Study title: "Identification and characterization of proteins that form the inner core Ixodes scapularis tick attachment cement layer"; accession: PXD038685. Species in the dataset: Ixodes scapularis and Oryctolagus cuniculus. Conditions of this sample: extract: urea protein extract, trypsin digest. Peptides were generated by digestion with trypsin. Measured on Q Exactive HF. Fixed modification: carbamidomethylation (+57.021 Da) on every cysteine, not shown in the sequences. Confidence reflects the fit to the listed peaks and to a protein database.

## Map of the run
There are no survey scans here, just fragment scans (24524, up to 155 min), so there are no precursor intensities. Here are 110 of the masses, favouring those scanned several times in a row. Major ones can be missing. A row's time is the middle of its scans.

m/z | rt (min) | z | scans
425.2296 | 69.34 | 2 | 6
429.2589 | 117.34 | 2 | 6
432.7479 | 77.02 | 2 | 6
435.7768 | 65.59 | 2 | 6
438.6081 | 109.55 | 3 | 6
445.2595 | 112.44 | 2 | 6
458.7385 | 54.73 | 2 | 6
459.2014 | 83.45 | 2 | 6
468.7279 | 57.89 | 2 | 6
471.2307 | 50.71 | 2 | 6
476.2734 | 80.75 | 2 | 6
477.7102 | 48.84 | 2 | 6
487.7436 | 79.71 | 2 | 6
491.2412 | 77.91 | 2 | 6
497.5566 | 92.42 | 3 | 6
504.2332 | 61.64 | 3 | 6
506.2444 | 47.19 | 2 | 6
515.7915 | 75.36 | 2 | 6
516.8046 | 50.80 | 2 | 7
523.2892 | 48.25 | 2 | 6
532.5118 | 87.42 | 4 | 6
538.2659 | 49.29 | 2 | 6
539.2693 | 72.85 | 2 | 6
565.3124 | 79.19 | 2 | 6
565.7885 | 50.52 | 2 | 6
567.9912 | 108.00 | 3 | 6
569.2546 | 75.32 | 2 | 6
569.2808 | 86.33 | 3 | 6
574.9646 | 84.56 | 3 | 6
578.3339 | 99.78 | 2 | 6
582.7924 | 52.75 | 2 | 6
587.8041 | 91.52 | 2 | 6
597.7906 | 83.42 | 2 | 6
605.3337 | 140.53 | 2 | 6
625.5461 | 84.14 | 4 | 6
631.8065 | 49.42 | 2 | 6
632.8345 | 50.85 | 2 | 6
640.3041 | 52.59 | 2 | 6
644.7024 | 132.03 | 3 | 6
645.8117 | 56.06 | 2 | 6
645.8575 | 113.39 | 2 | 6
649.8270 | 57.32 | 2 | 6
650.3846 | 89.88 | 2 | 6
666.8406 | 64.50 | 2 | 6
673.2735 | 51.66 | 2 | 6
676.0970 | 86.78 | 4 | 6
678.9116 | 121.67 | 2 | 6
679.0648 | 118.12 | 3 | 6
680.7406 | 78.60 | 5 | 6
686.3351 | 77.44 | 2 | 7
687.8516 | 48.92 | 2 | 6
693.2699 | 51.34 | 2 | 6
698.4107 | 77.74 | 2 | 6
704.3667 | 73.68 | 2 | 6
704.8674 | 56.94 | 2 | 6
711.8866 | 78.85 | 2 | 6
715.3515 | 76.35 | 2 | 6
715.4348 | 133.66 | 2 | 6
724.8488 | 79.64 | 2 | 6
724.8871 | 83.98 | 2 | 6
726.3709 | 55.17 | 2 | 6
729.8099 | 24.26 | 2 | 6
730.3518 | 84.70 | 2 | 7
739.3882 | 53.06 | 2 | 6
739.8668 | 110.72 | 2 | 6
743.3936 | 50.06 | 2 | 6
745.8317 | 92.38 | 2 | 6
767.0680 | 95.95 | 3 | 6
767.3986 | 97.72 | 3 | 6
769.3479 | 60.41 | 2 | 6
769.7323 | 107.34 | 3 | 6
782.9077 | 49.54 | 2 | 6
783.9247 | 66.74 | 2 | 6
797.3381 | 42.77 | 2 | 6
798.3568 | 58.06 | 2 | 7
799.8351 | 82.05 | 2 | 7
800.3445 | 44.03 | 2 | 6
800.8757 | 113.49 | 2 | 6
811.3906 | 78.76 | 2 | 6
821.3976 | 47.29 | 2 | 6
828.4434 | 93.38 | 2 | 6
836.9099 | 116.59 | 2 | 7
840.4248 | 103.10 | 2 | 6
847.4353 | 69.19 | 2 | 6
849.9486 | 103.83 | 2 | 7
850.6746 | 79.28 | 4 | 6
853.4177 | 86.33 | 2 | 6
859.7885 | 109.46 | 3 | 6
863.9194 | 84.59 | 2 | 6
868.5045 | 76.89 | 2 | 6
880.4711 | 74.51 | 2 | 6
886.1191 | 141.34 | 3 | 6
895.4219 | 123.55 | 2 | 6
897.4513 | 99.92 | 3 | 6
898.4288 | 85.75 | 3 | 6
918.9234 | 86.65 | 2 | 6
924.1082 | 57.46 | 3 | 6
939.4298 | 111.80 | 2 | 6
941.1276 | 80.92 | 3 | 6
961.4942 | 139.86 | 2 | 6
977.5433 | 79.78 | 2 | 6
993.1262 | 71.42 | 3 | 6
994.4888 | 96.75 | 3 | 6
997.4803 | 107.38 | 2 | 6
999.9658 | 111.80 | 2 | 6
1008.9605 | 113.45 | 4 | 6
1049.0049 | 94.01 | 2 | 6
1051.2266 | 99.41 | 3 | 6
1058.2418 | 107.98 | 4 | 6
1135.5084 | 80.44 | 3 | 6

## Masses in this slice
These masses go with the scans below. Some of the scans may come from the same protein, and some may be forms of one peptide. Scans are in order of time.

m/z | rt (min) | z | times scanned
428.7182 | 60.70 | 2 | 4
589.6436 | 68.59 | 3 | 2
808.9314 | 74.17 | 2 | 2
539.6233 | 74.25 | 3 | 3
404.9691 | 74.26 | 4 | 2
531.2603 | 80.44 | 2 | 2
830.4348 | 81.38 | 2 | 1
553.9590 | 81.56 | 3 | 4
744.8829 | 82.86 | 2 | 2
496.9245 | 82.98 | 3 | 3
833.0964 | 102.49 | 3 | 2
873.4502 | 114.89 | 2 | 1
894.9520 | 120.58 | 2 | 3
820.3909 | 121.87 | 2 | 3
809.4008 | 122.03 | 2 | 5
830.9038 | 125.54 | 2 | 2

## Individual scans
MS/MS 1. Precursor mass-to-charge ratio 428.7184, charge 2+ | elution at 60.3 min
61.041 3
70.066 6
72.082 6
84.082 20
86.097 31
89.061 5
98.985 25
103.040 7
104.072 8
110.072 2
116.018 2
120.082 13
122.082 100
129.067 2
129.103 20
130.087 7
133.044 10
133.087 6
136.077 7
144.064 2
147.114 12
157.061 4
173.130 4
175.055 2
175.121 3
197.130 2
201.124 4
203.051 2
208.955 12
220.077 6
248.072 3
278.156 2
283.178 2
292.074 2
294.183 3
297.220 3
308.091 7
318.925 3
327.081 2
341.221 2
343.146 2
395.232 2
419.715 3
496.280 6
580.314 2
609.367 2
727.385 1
Proposed sequence: CSLTTFK
Estimated probability: 0.99
Protein: Lysosomal acid phosphatase, putative (8028036, B7PCV9)
Annotation: y1 (147.11), y2 (294.18), y3 (395.23), y4 (496.28), y5 (609.37), b2 (248.07), y1-H2O (129.10), y1-NH3 (130.09), b3-H2O (343.15), a1 (133.04), a2 (220.08), p-H2O²⁺ (419.72), imm(K-NH3) (84.08), imm(L/I) (86.10), imm(F) (120.08)

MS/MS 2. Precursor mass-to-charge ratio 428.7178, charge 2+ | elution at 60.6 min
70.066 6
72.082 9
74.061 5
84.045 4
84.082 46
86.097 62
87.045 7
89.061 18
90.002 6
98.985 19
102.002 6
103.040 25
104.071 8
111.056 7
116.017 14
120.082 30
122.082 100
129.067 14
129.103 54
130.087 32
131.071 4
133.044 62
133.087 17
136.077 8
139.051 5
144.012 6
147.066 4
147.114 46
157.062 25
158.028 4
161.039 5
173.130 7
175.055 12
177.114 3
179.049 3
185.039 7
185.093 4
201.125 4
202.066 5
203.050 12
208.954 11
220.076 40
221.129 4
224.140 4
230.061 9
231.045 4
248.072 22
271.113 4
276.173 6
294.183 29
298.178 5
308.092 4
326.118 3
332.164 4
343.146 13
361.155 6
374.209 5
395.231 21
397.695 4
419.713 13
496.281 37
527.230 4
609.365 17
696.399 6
Same precursor as scan 1 and at about the same time. Shared peaks include that scan's b2, y1, y2, y3, y4 and y5.
Proposed sequence: CSLTTFK
Estimated probability: 0.99
Protein: Lysosomal acid phosphatase, putative (8028036, B7PCV9)
Annotation: y1 (147.11), y2 (294.18), y3 (395.23), y4 (496.28), y5 (609.37), y6 (696.40), b2 (248.07), b3 (361.16), y1-H2O (129.10), y1-NH3 (130.09), y2-H2O (276.17), b2-H2O (230.06), b3-H2O (343.15), a1 (133.04), a2 (220.08), p-H2O²⁺ (419.71), int. SL-CO (173.13), int. SL (201.13), imm(T) (74.06), imm(K-NH3) (84.08), imm(L/I) (86.10), imm(F) (120.08)

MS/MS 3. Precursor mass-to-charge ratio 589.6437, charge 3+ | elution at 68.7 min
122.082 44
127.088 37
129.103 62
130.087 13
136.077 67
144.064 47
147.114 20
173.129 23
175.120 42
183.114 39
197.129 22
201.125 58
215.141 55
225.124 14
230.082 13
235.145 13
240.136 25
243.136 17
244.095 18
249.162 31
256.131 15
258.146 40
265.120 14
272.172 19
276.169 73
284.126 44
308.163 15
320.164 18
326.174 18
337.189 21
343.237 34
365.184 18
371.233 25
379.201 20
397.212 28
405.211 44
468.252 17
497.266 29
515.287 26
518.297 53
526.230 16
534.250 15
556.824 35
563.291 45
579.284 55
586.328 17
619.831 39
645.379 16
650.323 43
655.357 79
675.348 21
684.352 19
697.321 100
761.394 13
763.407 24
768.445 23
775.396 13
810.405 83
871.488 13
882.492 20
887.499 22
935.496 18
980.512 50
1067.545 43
Proposed sequence: none found

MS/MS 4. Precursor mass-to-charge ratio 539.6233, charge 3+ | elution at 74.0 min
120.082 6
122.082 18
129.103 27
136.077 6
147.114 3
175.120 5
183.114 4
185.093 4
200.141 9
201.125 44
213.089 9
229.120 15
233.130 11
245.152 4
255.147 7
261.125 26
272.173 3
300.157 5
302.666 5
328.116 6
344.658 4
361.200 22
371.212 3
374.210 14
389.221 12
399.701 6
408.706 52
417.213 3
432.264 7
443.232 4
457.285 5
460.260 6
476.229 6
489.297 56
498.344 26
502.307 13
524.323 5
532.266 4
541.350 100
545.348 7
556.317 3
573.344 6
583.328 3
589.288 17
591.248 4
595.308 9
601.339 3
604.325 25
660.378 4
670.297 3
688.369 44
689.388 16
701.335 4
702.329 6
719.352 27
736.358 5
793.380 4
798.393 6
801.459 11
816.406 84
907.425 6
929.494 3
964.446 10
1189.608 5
Proposed sequence: DLAKPYIPDDWRK
Estimated probability: 0.99
Protein: Lysosomal acid phosphatase, putative (8028036, B7PCV9)
Annotation: y1 (147.11), y3 (489.30), y3²⁺ (245.15), y4 (604.33), y4²⁺ (302.67), y5 (719.35), y6 (816.41), y6²⁺ (408.71), y7 (929.49), y9 (1189.61), y9²⁺ (595.31), b2 (229.12), b3 (300.16), b6 (688.37), b7 (801.46), y1-H2O (129.10), y5-H2O (701.34), y5-NH3 (702.33), y6-H2O (798.39), y6-H2O²⁺ (399.70), a2 (201.13), a6 (660.38), int. PD-CO (185.09), int. AK (200.14), int. PD (213.09), int. PY-CO (233.13), int. PY (261.13), int. PDD (328.12), int. PYI (374.21), int. KPY (389.22), int. AKPY (460.26), int. KPYI (502.31), int. PDDWR (670.30), imm(Y) (136.08)

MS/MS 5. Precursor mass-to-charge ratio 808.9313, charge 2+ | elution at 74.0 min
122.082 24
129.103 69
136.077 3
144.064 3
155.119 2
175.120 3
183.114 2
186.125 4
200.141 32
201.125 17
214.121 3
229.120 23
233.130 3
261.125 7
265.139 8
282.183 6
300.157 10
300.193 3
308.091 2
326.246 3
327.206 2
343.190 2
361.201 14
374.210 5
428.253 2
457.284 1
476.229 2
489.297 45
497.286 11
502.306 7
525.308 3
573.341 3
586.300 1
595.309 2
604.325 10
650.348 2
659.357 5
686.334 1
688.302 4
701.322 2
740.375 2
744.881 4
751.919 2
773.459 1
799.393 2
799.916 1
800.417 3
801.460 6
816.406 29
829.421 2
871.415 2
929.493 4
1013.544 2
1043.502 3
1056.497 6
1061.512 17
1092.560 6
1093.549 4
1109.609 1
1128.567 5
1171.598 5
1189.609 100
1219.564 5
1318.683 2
The same neutral mass as scan 4, at another charge and at about the same time. Recurring here: scan 4's b3, b7, y3, y4, y6, y7, y9 and y9²⁺.
Proposed sequence: DLAKPYIPDDWRK
Estimated probability: 0.99
Protein: Lysosomal acid phosphatase, putative (8028036, B7PCV9)
Annotation: y3 (489.30), y4 (604.33), y6 (816.41), y7 (929.49), y8 (1092.56), y9 (1189.61), y9²⁺ (595.31), y10²⁺ (659.36), b2 (229.12), b3 (300.16), b4 (428.25), b5 (525.31), b7 (801.46), b9 (1013.54), b10 (1128.57), y1-H2O (129.10), y9-H2O (1171.60), y9-H2O²⁺ (586.30), y10-H2O²⁺ (650.35), a2 (201.13), a7 (773.46), p-NH3²⁺ (800.42), int. AK (200.14), int. PY-CO (233.13), int. PY (261.13), int. WR (343.19), int. PYI (374.21), int. KPYI (502.31), int. PYIPDD (701.32), imm(Y) (136.08)
Probable second peptide in the scan: VSLVYGQMNEPPGAR [z=2] - y1 (175.12), b3 (300.19), y5 (497.29), y7 (740.38), y8 (871.42), y10 (1056.50), y11 (1219.56)

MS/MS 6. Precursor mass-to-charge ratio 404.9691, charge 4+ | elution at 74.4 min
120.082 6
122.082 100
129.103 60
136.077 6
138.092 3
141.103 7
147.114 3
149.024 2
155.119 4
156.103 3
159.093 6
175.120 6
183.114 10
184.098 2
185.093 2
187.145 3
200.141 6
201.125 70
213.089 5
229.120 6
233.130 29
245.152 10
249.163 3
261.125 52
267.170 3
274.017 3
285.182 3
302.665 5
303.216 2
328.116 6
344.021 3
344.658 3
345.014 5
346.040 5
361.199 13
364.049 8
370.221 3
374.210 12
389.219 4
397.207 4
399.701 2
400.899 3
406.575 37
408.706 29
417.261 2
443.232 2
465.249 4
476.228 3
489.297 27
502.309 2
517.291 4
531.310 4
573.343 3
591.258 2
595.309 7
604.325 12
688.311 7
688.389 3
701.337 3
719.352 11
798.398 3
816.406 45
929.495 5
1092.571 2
The same neutral mass as scan 5, in a different charge state and at about the same time. Recurring here: scan 5's b2, y3, y4, y6, y7 and y9²⁺.
Proposed sequence: DLAKPYIPDDWRK
Estimated probability: 0.99
Protein: Lysosomal acid phosphatase, putative (8028036, B7PCV9)
Annotation: y1 (147.11), y2 (303.22), y3 (489.30), y3²⁺ (245.15), y4 (604.33), y4²⁺ (302.67), y5 (719.35), y6 (816.41), y6²⁺ (408.71), y7 (929.50), y7²⁺ (465.25), y9²⁺ (595.31), y9³⁺ (397.21), b2 (229.12), y1-H2O (129.10), y5-H2O (701.34), y6-H2O (798.40), y6-H2O²⁺ (399.70), a2 (201.13), int. PDD (328.12), int. PYI (374.21), int. KPY (389.22), int. KPYI (502.31), imm(Y) (136.08), imm(W) (159.09)

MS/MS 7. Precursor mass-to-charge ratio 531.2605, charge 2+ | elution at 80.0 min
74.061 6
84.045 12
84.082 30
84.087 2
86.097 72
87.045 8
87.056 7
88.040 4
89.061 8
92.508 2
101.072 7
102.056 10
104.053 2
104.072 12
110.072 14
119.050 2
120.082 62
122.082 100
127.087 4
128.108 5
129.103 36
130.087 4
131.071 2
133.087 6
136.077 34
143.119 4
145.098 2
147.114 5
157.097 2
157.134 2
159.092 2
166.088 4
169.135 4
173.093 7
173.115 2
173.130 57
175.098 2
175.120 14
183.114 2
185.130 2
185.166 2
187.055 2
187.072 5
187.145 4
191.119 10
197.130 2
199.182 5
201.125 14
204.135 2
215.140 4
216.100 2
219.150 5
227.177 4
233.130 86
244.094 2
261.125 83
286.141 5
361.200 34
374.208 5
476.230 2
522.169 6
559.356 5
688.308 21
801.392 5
Proposed sequence: PYIPDDWR
Estimated probability: 0.95
Protein: Lysosomal acid phosphatase, putative (8028036, B7PCV9)
Annotation: y1 (175.12), y2 (361.20), y3 (476.23), y5 (688.31), y6 (801.39), b2 (261.13), b3 (374.21), a2 (233.13), imm(L/I) (86.10), imm(D) (88.04), imm(Y) (136.08), imm(W) (159.09)

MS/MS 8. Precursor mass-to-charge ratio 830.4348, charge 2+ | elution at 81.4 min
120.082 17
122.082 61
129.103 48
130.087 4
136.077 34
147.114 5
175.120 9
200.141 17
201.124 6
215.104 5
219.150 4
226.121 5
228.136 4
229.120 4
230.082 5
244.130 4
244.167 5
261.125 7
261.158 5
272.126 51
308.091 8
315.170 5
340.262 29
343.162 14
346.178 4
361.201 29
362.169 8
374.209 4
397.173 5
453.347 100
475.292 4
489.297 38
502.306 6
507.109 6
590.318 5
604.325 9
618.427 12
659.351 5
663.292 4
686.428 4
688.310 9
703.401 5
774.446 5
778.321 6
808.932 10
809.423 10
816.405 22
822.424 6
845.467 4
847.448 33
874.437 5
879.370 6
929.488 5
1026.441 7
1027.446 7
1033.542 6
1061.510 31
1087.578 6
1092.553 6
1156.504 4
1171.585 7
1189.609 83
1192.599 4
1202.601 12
Compared with scan 4, the neutral mass is about 43.01 Da heavier. Recurring here: scan 4's y1, y3, y4, y6, y7 and y9. Shifted by that mass: that scan's b2 to 272.13, b3 to 343.16.
Proposed sequence: [Carbamyl]-DLAKPYIPDDWRK
Estimated probability: 0.65
Protein: Lysosomal acid phosphatase, putative (8028036, B7PCV9), if the peptide is right
Annotation: y1 (147.11), y3 (489.30), y4 (604.33), y6 (816.41), y7 (929.49), y8 (1092.55), y9 (1189.61), y10²⁺ (659.35), b2 (272.13), b3 (343.16), b10 (1171.59), y1-H2O (129.10), y1-NH3 (130.09), a2 (244.13), a3 (315.17), int. PYI (374.21), int. KPYI (502.31), imm(Y) (136.08)

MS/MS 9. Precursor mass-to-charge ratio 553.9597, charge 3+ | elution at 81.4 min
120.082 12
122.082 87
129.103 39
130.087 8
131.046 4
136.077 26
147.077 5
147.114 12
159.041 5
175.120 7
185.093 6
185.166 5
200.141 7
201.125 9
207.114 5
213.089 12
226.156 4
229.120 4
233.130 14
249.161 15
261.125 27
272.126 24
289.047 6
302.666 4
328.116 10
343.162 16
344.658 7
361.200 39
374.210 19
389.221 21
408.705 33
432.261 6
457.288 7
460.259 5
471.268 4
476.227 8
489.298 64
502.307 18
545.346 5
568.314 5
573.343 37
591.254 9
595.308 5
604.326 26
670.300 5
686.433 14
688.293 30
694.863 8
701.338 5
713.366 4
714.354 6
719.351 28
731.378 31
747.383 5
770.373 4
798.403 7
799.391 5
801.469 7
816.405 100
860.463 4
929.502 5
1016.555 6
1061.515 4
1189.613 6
Relative to scan 4, the neutral mass is about 43.01 Da heavier. Shared peaks include that scan's y3, y4, y4²⁺, y5, y6, y6²⁺, y9 and y9²⁺. Moved by the same mass: scan 4's b2 to 272.13, b3 to 343.16, b6 to 731.38.
Proposed sequence: [Carbamyl]-DLAKPYIPDDWRK
Estimated probability: 0.85
Protein: Lysosomal acid phosphatase, putative (8028036, B7PCV9)
Annotation: y1 (147.11), y3 (489.30), y4 (604.33), y4²⁺ (302.67), y5 (719.35), y6 (816.41), y6²⁺ (408.71), y9 (1189.61), y9²⁺ (595.31), b1 (159.04), b2 (272.13), b3 (343.16), b5 (568.31), b6 (731.38), y1-H2O (129.10), y1-NH3 (130.09), y5-H2O (701.34), y6-H2O (798.40), b6-H2O (713.37), b6-NH3 (714.35), a1 (131.05), int. PD-CO (185.09), int. AK (200.14), int. PD (213.09), int. KP (226.16), int. PY-CO (233.13), int. PY (261.13), int. PDD (328.12), int. PYI (374.21), int. KPY (389.22), int. AKPY (460.26), int. KPYI (502.31), int. PDDWR (670.30), imm(Y) (136.08)

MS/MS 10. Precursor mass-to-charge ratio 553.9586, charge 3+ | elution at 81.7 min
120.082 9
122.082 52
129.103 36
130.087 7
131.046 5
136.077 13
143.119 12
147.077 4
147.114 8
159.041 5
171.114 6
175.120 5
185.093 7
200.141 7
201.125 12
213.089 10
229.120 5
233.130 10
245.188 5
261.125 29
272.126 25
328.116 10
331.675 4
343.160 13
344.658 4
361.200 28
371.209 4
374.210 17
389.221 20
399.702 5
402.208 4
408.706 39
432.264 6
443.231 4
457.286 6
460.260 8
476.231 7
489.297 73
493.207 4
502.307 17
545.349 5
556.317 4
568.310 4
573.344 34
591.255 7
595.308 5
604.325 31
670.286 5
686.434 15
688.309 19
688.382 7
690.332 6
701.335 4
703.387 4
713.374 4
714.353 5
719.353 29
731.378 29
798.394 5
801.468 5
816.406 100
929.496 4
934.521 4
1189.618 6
Same precursor as scan 9 and at about the same time. The peaks in common include that scan's y1, y3, y4, y5, y6, y6²⁺, y9 and y9²⁺.
Proposed sequence: [Carbamyl]-DLAKPYIPDDWRK
Estimated probability: 0.85
Protein: Lysosomal acid phosphatase, putative (8028036, B7PCV9)
Annotation: y1 (147.11), y3 (489.30), y4 (604.33), y5 (719.35), y6 (816.41), y6²⁺ (408.71), y7 (929.50), y9 (1189.62), y9²⁺ (595.31), b1 (159.04), b2 (272.13), b3 (343.16), b5 (568.31), b6 (731.38), y1-H2O (129.10), y1-NH3 (130.09), y5-H2O (701.34), y6-H2O (798.39), y6-H2O²⁺ (399.70), b6-H2O (713.37), b6-NH3 (714.35), a1 (131.05), a6 (703.39), int. PD-CO (185.09), int. AK (200.14), int. PD (213.09), int. PY-CO (233.13), int. PY (261.13), int. PDD (328.12), int. PYI (374.21), int. KPY (389.22), int. AKPY (460.26), int. KPYI (502.31), imm(Y) (136.08)

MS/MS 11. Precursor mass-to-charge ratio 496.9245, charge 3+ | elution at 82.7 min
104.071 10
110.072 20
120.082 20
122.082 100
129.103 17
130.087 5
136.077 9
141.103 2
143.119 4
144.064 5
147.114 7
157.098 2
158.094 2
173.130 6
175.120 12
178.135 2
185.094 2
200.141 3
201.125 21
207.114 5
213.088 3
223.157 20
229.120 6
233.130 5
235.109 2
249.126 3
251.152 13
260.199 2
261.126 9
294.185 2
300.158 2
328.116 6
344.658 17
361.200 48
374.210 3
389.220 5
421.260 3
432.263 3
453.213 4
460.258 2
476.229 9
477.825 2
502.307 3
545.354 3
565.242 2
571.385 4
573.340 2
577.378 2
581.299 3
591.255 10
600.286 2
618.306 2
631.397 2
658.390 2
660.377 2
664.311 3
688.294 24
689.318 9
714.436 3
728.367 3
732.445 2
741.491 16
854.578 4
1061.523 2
Against scan 6, this peptide measures about 128.10 Da lighter. The peaks in common include scan 6's b2. Shifted by that mass, divided by the ion's charge: scan 6's y2 to 175.12 (y1 here), y3 to 361.20 (y2 here), y4 to 476.23 (y3 here), y5 to 591.26 (y4 here), y6²⁺ to 344.66 (y5²⁺ here).
Proposed sequence: DLAKPYIPDDWR
Estimated probability: 0.99
Protein: Lysosomal acid phosphatase, putative (8028036, B7PCV9)
Annotation: y1 (175.12), y2 (361.20), y3 (476.23), y4 (591.26), y5²⁺ (344.66), y8 (1061.52), b2 (229.12), b3 (300.16), y1-NH3 (158.09), a2 (201.13), int. PDD (328.12), int. PYI (374.21), int. KPY (389.22), int. AKPY (460.26), int. KPYI (502.31), imm(Y) (136.08)
Probable second peptide in the scan: HIGLPLTIK [z=2] - y1 (147.11), b2 (251.15), y2 (260.20), b4 (421.26), y5 (571.39), b6 (631.40), b7 (732.45), y7 (741.49), y8 (854.58)

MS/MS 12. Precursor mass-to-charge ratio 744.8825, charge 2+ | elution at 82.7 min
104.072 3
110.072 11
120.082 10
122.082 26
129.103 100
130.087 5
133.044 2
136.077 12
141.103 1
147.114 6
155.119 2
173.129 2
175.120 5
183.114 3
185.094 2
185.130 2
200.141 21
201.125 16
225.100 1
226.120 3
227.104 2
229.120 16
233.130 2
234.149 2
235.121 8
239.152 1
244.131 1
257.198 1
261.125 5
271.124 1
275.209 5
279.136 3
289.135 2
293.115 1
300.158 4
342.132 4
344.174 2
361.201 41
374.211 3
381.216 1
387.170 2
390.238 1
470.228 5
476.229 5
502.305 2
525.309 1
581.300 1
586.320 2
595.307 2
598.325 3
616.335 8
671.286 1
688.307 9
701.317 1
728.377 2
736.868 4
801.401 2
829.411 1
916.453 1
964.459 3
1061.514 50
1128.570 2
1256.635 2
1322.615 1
The same neutral mass as scan 11, in a different charge state and at about the same time. Recurring here: that scan's b2, b3, y1, y2, y3 and y8.
Proposed sequence: DLAKPYIPDDWR
Estimated probability: 0.99
Protein: Lysosomal acid phosphatase, putative (8028036, B7PCV9)
Annotation: y1 (175.12), y2 (361.20), y3 (476.23), y5 (688.31), y6 (801.40), y7 (964.46), y8 (1061.51), y9²⁺ (595.31), b2 (229.12), b3 (300.16), b5 (525.31), b10 (1128.57), y2-NH3 (344.17), y5-NH3 (671.29), a2 (201.13), int. PYI (374.21), int. KPYI (502.31), int. PYIPDD (701.32), imm(Y) (136.08)

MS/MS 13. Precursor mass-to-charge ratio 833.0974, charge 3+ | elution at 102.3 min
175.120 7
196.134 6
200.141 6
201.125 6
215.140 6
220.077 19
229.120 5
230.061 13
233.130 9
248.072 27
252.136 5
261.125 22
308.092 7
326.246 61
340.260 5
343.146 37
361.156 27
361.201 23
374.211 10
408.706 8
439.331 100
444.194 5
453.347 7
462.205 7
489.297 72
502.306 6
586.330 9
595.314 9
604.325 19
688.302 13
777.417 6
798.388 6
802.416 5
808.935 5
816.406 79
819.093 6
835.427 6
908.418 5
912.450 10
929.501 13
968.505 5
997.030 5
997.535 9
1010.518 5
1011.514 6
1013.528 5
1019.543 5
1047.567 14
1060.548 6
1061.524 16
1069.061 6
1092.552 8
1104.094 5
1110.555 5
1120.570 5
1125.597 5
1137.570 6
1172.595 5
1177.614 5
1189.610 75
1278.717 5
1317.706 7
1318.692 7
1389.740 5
Compared with scan 9, the neutral mass is about 837.41 Da heavier. Recurring here: that scan's y3, y4, y6, y6²⁺, y9 and y9²⁺.
Proposed sequence: CSLTTFK[Carbamyl]DLAKPYIPDDWRK
Estimated probability: 0.80
Alternative assignments: CSLTTFKDLAK[Carbamyl]PYIPDDWRK (0.10)
The doubt is over which residue is modified.
Protein: Lysosomal acid phosphatase, putative (8028036, B7PCV9)
Annotation, taking the likeliest candidate: y3 (489.30), y4 (604.33), y6 (816.41), y6²⁺ (408.71), y7 (929.50), y8 (1092.55), y9 (1189.61), y9²⁺ (595.31), y10 (1317.71), y13²⁺ (808.94), y17²⁺ (1069.06), y18²⁺ (1125.60), b2 (248.07), b3 (361.16), b4 (462.21), y6-H2O (798.39), y9-NH3 (1172.60), y17-NH3²⁺ (1060.55), b2-H2O (230.06), b3-H2O (343.15), b4-H2O (444.19), a2 (220.08), int. AK (200.14), int. SL (201.13), int. LT (215.14), int. DL (229.12), int. PY-CO (233.13), int. PY (261.13), int. PYI (374.21), int. KPYI (502.31)

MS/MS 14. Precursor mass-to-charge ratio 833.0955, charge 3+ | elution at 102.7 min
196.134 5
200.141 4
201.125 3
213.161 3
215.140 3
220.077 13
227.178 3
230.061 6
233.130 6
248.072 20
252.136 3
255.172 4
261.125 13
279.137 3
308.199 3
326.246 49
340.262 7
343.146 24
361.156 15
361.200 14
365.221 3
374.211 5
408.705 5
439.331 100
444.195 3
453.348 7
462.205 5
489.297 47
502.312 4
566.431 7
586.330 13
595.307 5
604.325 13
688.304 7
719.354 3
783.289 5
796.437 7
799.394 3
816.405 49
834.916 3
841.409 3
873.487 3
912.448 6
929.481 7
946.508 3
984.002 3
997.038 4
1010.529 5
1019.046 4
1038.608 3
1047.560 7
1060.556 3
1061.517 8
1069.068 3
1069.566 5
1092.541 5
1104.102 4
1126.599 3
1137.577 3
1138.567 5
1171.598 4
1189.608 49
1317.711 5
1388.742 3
Relative to scan 9, this peptide measures about 837.41 Da heavier. Recurring here: scan 9's y3, y4, y5, y6, y6²⁺, y9 and y9²⁺.
Proposed sequence: CSLTTFK[Carbamyl]DLAKPYIPDDWRK
Estimated probability: 0.75
Protein: Lysosomal acid phosphatase, putative (8028036, B7PCV9), if the peptide is right
Annotation: y3 (489.30), y4 (604.33), y5 (719.35), y6 (816.41), y6²⁺ (408.71), y7 (929.48), y9 (1189.61), y9²⁺ (595.31), y10 (1317.71), y11 (1388.74), y17²⁺ (1069.07), b2 (248.07), b3 (361.16), b4 (462.21), y9-H2O (1171.60), y17-NH3²⁺ (1060.56), b2-H2O (230.06), b3-H2O (343.15), b4-H2O (444.20), a2 (220.08), int. AK (200.14), int. SL (201.13), int. LT (215.14), int. PY-CO (233.13), int. PY (261.13), int. PYI (374.21), y17²⁺ isotope (1069.57)

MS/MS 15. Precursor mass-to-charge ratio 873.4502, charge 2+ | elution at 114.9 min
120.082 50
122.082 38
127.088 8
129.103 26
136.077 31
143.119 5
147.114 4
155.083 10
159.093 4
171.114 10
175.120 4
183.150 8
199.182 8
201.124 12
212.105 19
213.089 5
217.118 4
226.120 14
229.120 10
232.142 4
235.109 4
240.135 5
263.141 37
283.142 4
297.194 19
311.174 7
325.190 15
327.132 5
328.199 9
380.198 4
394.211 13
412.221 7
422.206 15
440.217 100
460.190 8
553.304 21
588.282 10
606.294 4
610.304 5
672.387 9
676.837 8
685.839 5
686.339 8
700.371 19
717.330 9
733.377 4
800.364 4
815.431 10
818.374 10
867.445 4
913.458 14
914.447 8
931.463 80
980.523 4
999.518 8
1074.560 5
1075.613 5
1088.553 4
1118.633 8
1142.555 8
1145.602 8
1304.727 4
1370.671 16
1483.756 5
Proposed sequence: KECGLETLPGGIDLFP
Estimated probability: 0.90
Protein: Lysosomal acid phosphatase, putative (8028036, B7PCV9)
Annotation: y2 (263.14), y8 (815.43), b5 (588.28), b6 (717.33), b7 (818.37), b8 (931.46), b11 (1142.56), b13 (1370.67), b13²⁺ (685.84), b14 (1483.76), y7-H2O (700.37), b2-H2O (240.14), b7-H2O (800.36), b8-H2O (913.46), b13-H2O²⁺ (676.84), b14-H2O²⁺ (733.38), int. PGG (212.11), int. LPGG (325.19), int. PGGID (440.22), int. ECGL (460.19), int. PGGIDL (553.30), imm(F) (120.08)

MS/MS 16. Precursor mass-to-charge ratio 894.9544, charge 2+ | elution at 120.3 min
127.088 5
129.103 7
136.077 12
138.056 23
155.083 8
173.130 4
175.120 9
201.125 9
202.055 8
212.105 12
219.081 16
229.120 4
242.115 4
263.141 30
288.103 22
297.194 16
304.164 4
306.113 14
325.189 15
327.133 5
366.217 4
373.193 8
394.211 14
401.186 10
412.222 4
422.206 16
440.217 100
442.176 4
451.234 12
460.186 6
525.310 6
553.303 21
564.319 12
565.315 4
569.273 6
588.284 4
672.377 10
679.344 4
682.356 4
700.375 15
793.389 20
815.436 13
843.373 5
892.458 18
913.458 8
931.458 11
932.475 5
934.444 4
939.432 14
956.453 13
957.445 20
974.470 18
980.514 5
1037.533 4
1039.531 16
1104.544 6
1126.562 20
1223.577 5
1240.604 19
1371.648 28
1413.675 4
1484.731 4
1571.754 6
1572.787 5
Proposed sequence: no reliable match

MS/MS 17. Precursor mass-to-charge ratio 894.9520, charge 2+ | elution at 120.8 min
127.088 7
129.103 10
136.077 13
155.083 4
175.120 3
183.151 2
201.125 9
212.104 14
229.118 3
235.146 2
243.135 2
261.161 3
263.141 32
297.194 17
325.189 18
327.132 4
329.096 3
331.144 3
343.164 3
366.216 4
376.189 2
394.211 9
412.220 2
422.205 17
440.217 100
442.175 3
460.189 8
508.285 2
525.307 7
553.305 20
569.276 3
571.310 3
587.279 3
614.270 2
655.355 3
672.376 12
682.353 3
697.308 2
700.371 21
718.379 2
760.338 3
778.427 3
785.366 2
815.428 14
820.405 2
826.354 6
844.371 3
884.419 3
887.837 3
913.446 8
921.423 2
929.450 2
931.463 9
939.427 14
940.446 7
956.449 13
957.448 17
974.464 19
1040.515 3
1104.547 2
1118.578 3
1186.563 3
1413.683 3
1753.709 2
Proposed sequence: [Carbamyl]-KECGLETLPGGIDLFP
Estimated probability: 0.20
Alternative assignments: K[Carbamyl]ECGLETLPGGIDLFP (0.15)
The doubt is over which residue is modified.
Protein: Lysosomal acid phosphatase, putative (8028036, B7PCV9), if the peptide is right
Annotation, taking the likeliest candidate: y2 (263.14), y7 (718.38), y8 (815.43), b6 (760.34), b8 (974.46), b13 (1413.68), y7-H2O (700.37), b5-NH3 (614.27), b8-H2O (956.45), b8-NH3 (957.45), int. PGG (212.10), int. LPGG (325.19), int. CGL (331.14), int. GGID (343.16), int. DLF (376.19), int. PGGID (440.22), int. ECGL (460.19), int. PGGIDL (553.31)

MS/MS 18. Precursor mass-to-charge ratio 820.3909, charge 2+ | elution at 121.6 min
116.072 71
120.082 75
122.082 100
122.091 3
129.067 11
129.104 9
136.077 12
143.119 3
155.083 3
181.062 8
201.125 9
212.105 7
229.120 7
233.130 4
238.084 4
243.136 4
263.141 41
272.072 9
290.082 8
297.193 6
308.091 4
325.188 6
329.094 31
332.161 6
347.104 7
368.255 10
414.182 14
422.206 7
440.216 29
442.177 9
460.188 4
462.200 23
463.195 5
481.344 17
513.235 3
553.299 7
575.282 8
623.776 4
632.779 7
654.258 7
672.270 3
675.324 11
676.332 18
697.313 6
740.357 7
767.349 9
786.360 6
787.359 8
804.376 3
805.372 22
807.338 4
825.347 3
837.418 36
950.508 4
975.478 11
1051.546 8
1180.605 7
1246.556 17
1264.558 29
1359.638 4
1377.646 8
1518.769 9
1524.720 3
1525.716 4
Compared with scan 15, this peptide measures about 106.12 Da lighter. Recurring here: scan 15's y2. Moved by the same mass: scan 15's b13 to 1264.56 (b12 here), b14 to 1377.65 (b13 here).
Proposed sequence: ECGLETLPGGIDLFP + a sodium ion in place of a proton (+21.982 Da) (site open)
Estimated probability: 0.90
Protein: Lysosomal acid phosphatase, putative (8028036, B7PCV9)
Annotation: y1 (116.07), y2 (263.14), y4 (513.24), y7 (740.36), y8 (837.42), y9 (950.51), y10 (1051.55), y11 (1180.61), b2 (290.08), b3 (347.10), b4 (460.19), b12 (1264.56), b13 (1377.65), b14 (1524.72), b2-H2O (272.07), b3-H2O (329.09), b4-H2O (442.18), b6-H2O (672.27), b12-H2O (1246.56), b13-H2O (1359.64), int. PG (155.08), int. PGG (212.11), int. LE (243.14), int. LPGG (325.19), int. PGGID[Cation:Na] (462.20), int. PGGID[Cation:Na]L (575.28), imm(F) (120.08), b14 isotope (1525.72)

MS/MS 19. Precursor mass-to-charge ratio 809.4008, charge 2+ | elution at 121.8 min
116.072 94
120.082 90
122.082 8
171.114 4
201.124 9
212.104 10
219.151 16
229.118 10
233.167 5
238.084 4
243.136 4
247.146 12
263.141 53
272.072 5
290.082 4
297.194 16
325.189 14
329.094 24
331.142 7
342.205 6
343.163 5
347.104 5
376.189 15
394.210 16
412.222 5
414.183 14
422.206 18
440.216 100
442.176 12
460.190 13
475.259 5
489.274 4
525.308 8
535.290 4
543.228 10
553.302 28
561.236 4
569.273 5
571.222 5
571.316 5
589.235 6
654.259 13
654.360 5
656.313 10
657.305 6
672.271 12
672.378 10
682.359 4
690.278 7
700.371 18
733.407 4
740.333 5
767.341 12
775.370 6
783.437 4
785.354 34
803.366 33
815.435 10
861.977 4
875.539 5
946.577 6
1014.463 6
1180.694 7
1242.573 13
Relative to scan 18, the neutral mass is about 21.98 Da lighter. The peaks in common include scan 18's b2, b3, b4, y1 and y2. Shifted by that mass: that scan's b12 to 1242.57, y8 to 815.44.
Proposed sequence: ECGLETLPGGIDLFP
Estimated probability: 0.99
Protein: Lysosomal acid phosphatase, putative (8028036, B7PCV9)
Annotation: y1 (116.07), y2 (263.14), y8 (815.44), b2 (290.08), b3 (347.10), b4 (460.19), b5 (589.24), b6 (690.28), b7 (803.37), b10 (1014.46), b12 (1242.57), y7-H2O (700.37), b2-H2O (272.07), b3-H2O (329.09), b4-H2O (442.18), b5-H2O (571.22), b6-H2O (672.27), b7-H2O (785.35), a5 (561.24), a7 (775.37), int. GL (171.11), int. ID-CO (201.12), int. PGG (212.10), int. ID (229.12), int. LE (243.14), int. LPGG (325.19), int. IDL (342.21), int. GGID (343.16), int. DLF (376.19), int. PGGID (440.22), int. IDLF (489.27), int. PGGIDL (553.30), imm(F) (120.08)

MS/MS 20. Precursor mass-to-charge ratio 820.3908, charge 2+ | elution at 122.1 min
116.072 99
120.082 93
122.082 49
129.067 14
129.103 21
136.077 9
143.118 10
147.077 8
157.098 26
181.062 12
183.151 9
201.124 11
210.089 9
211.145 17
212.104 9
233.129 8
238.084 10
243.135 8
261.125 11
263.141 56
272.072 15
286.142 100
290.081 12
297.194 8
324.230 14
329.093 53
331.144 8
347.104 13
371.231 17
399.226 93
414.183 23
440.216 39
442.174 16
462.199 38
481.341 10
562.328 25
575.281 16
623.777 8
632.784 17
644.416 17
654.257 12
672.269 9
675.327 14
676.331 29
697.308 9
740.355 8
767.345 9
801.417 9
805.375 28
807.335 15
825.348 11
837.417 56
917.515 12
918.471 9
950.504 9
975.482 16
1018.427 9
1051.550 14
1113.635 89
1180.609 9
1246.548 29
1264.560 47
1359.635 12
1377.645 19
The same precursor as scan 18. Shared peaks include scan 18's b13, y1, y2, y7, y8, y9, y10 and y11.
Proposed sequence: ECGLETLPGGIDLFP plus a sodium ion in place of a proton (+21.982 Da), site not determined
Estimated probability: 0.90
Protein: Lysosomal acid phosphatase, putative (8028036, B7PCV9)
Annotation: y1 (116.07), y2 (263.14), y7 (740.36), y8 (837.42), y9 (950.50), y10 (1051.55), y11 (1180.61), b2 (290.08), b3 (347.10), b12 (1264.56), b13 (1377.65), b2-H2O (272.07), b3-H2O (329.09), b4-H2O (442.17), b6-H2O (672.27), b12-H2O (1246.55), b13-H2O (1359.64), int. PGG (212.10), int. CGL (331.14), int. PGGID[Cation:Na] (462.20), int. PGGID[Cation:Na]L (575.28), imm(F) (120.08)

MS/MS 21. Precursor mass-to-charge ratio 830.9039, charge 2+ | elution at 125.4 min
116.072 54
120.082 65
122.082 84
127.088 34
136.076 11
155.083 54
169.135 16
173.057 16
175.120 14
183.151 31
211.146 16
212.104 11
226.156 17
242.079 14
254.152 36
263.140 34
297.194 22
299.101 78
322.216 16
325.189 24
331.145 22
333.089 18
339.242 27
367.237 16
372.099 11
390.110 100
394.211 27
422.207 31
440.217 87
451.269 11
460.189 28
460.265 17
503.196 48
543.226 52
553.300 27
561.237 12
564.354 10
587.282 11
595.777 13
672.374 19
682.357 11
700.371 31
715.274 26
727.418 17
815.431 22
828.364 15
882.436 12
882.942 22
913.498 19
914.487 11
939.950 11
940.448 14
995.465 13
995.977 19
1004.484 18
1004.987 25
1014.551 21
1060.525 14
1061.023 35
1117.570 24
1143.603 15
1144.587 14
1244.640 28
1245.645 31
Against scan 19, the neutral mass is about 43.01 Da heavier. Shared peaks include that scan's y1, y2 and y8. Moved by the same mass: scan 19's b2 to 333.09, b3 to 390.11, b4 to 503.20.
Proposed sequence: [Carbamyl]-ECGLETLPGGIDLFP
Estimated probability: 0.90
Protein: Lysosomal acid phosphatase, putative (8028036, B7PCV9)
Annotation: y1 (116.07), y2 (263.14), y8 (815.43), b1 (173.06), b2 (333.09), b3 (390.11), b4 (503.20), y7-H2O (700.37), b3-H2O (372.10), b6-H2O (715.27), b7-H2O (828.36), int. PGG (212.10), int. LPGG (325.19), int. CGL (331.15), int. PGGID (440.22), int. CGLE (460.19), int. PGGIDL (553.30), imm(F) (120.08)

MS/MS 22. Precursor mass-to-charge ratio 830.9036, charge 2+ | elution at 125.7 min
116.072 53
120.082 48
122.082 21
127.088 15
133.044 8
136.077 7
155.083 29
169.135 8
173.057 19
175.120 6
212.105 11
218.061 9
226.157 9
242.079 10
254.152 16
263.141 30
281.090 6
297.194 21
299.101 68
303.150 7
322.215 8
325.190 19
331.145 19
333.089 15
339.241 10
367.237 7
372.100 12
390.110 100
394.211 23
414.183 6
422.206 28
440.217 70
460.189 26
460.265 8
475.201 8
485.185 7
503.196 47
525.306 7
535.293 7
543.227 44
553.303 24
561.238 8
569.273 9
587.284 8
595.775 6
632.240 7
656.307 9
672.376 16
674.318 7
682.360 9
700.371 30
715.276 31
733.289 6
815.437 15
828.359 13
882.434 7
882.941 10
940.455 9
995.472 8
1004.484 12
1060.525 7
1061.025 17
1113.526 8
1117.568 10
Same precursor as scan 21 and at about the same time. Shared peaks include that scan's b1, b2, b3, b4, y1, y2 and y8.
Proposed sequence: [Carbamyl]-ECGLETLPGGIDLFP
Estimated probability: 0.90
Protein: Lysosomal acid phosphatase, putative (8028036, B7PCV9)
Annotation: y1 (116.07), y2 (263.14), y8 (815.44), b1 (173.06), b2 (333.09), b3 (390.11), b4 (503.20), b5 (632.24), b6 (733.29), y7-H2O (700.37), b3-H2O (372.10), b4-H2O (485.19), b6-H2O (715.28), b7-H2O (828.36), a4 (475.20), int. PGG (212.11), int. LPGG (325.19), int. CGL (331.15), int. PGGID (440.22), int. CGLE (460.19), int. PGGIDL (553.30), imm(F) (120.08), imm(C(cam)) (133.04)

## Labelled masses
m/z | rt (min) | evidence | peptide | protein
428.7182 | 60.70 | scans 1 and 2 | CSLTTFK | Lysosomal acid phosphatase, putative (B7PCV9)
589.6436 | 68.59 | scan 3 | no label | -
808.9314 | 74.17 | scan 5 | DLAKPYIPDDWRK | Lysosomal acid phosphatase, putative (B7PCV9)
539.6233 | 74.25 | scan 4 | DLAKPYIPDDWRK | Lysosomal acid phosphatase, putative (B7PCV9)
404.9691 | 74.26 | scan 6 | DLAKPYIPDDWRK | Lysosomal acid phosphatase, putative (B7PCV9)
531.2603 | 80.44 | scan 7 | PYIPDDWR | Lysosomal acid phosphatase, putative (B7PCV9)
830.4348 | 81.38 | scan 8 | [Carbamyl]-DLAKPYIPDDWRK (uncertain) | Lysosomal acid phosphatase, putative (B7PCV9), if the peptide is right
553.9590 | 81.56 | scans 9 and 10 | [Carbamyl]-DLAKPYIPDDWRK | Lysosomal acid phosphatase, putative (B7PCV9)
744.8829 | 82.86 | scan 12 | DLAKPYIPDDWR | Lysosomal acid phosphatase, putative (B7PCV9)
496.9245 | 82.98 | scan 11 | DLAKPYIPDDWR | Lysosomal acid phosphatase, putative (B7PCV9)
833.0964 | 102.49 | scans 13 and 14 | CSLTTFK[Carbamyl]DLAKPYIPDDWRK (site uncertain) | Lysosomal acid phosphatase, putative (B7PCV9)
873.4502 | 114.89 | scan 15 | KECGLETLPGGIDLFP | Lysosomal acid phosphatase, putative (B7PCV9)
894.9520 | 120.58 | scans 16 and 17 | [Carbamyl]-KECGLETLPGGIDLFP (only a guess) | Lysosomal acid phosphatase, putative (B7PCV9), if the peptide is right
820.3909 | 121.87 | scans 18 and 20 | ECGLETLPGGIDLFP with a sodium ion in place of a proton (+21.982 Da); the site is not settled | Lysosomal acid phosphatase, putative (B7PCV9)
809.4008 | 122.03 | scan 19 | ECGLETLPGGIDLFP | Lysosomal acid phosphatase, putative (B7PCV9)
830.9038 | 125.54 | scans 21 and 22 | [Carbamyl]-ECGLETLPGGIDLFP | Lysosomal acid phosphatase, putative (B7PCV9)

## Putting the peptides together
- Scans 1, 2, 4, 5, 6, 7, 9, 10, 11, 12, 13, 15, 18, 19, 20, 21 and 22: 7 peptides of Lysosomal acid phosphatase, putative (8028036, B7PCV9). These scans cover residues 339-373 of its 373 residues. Scans 8, 14 and 17 may belong here too.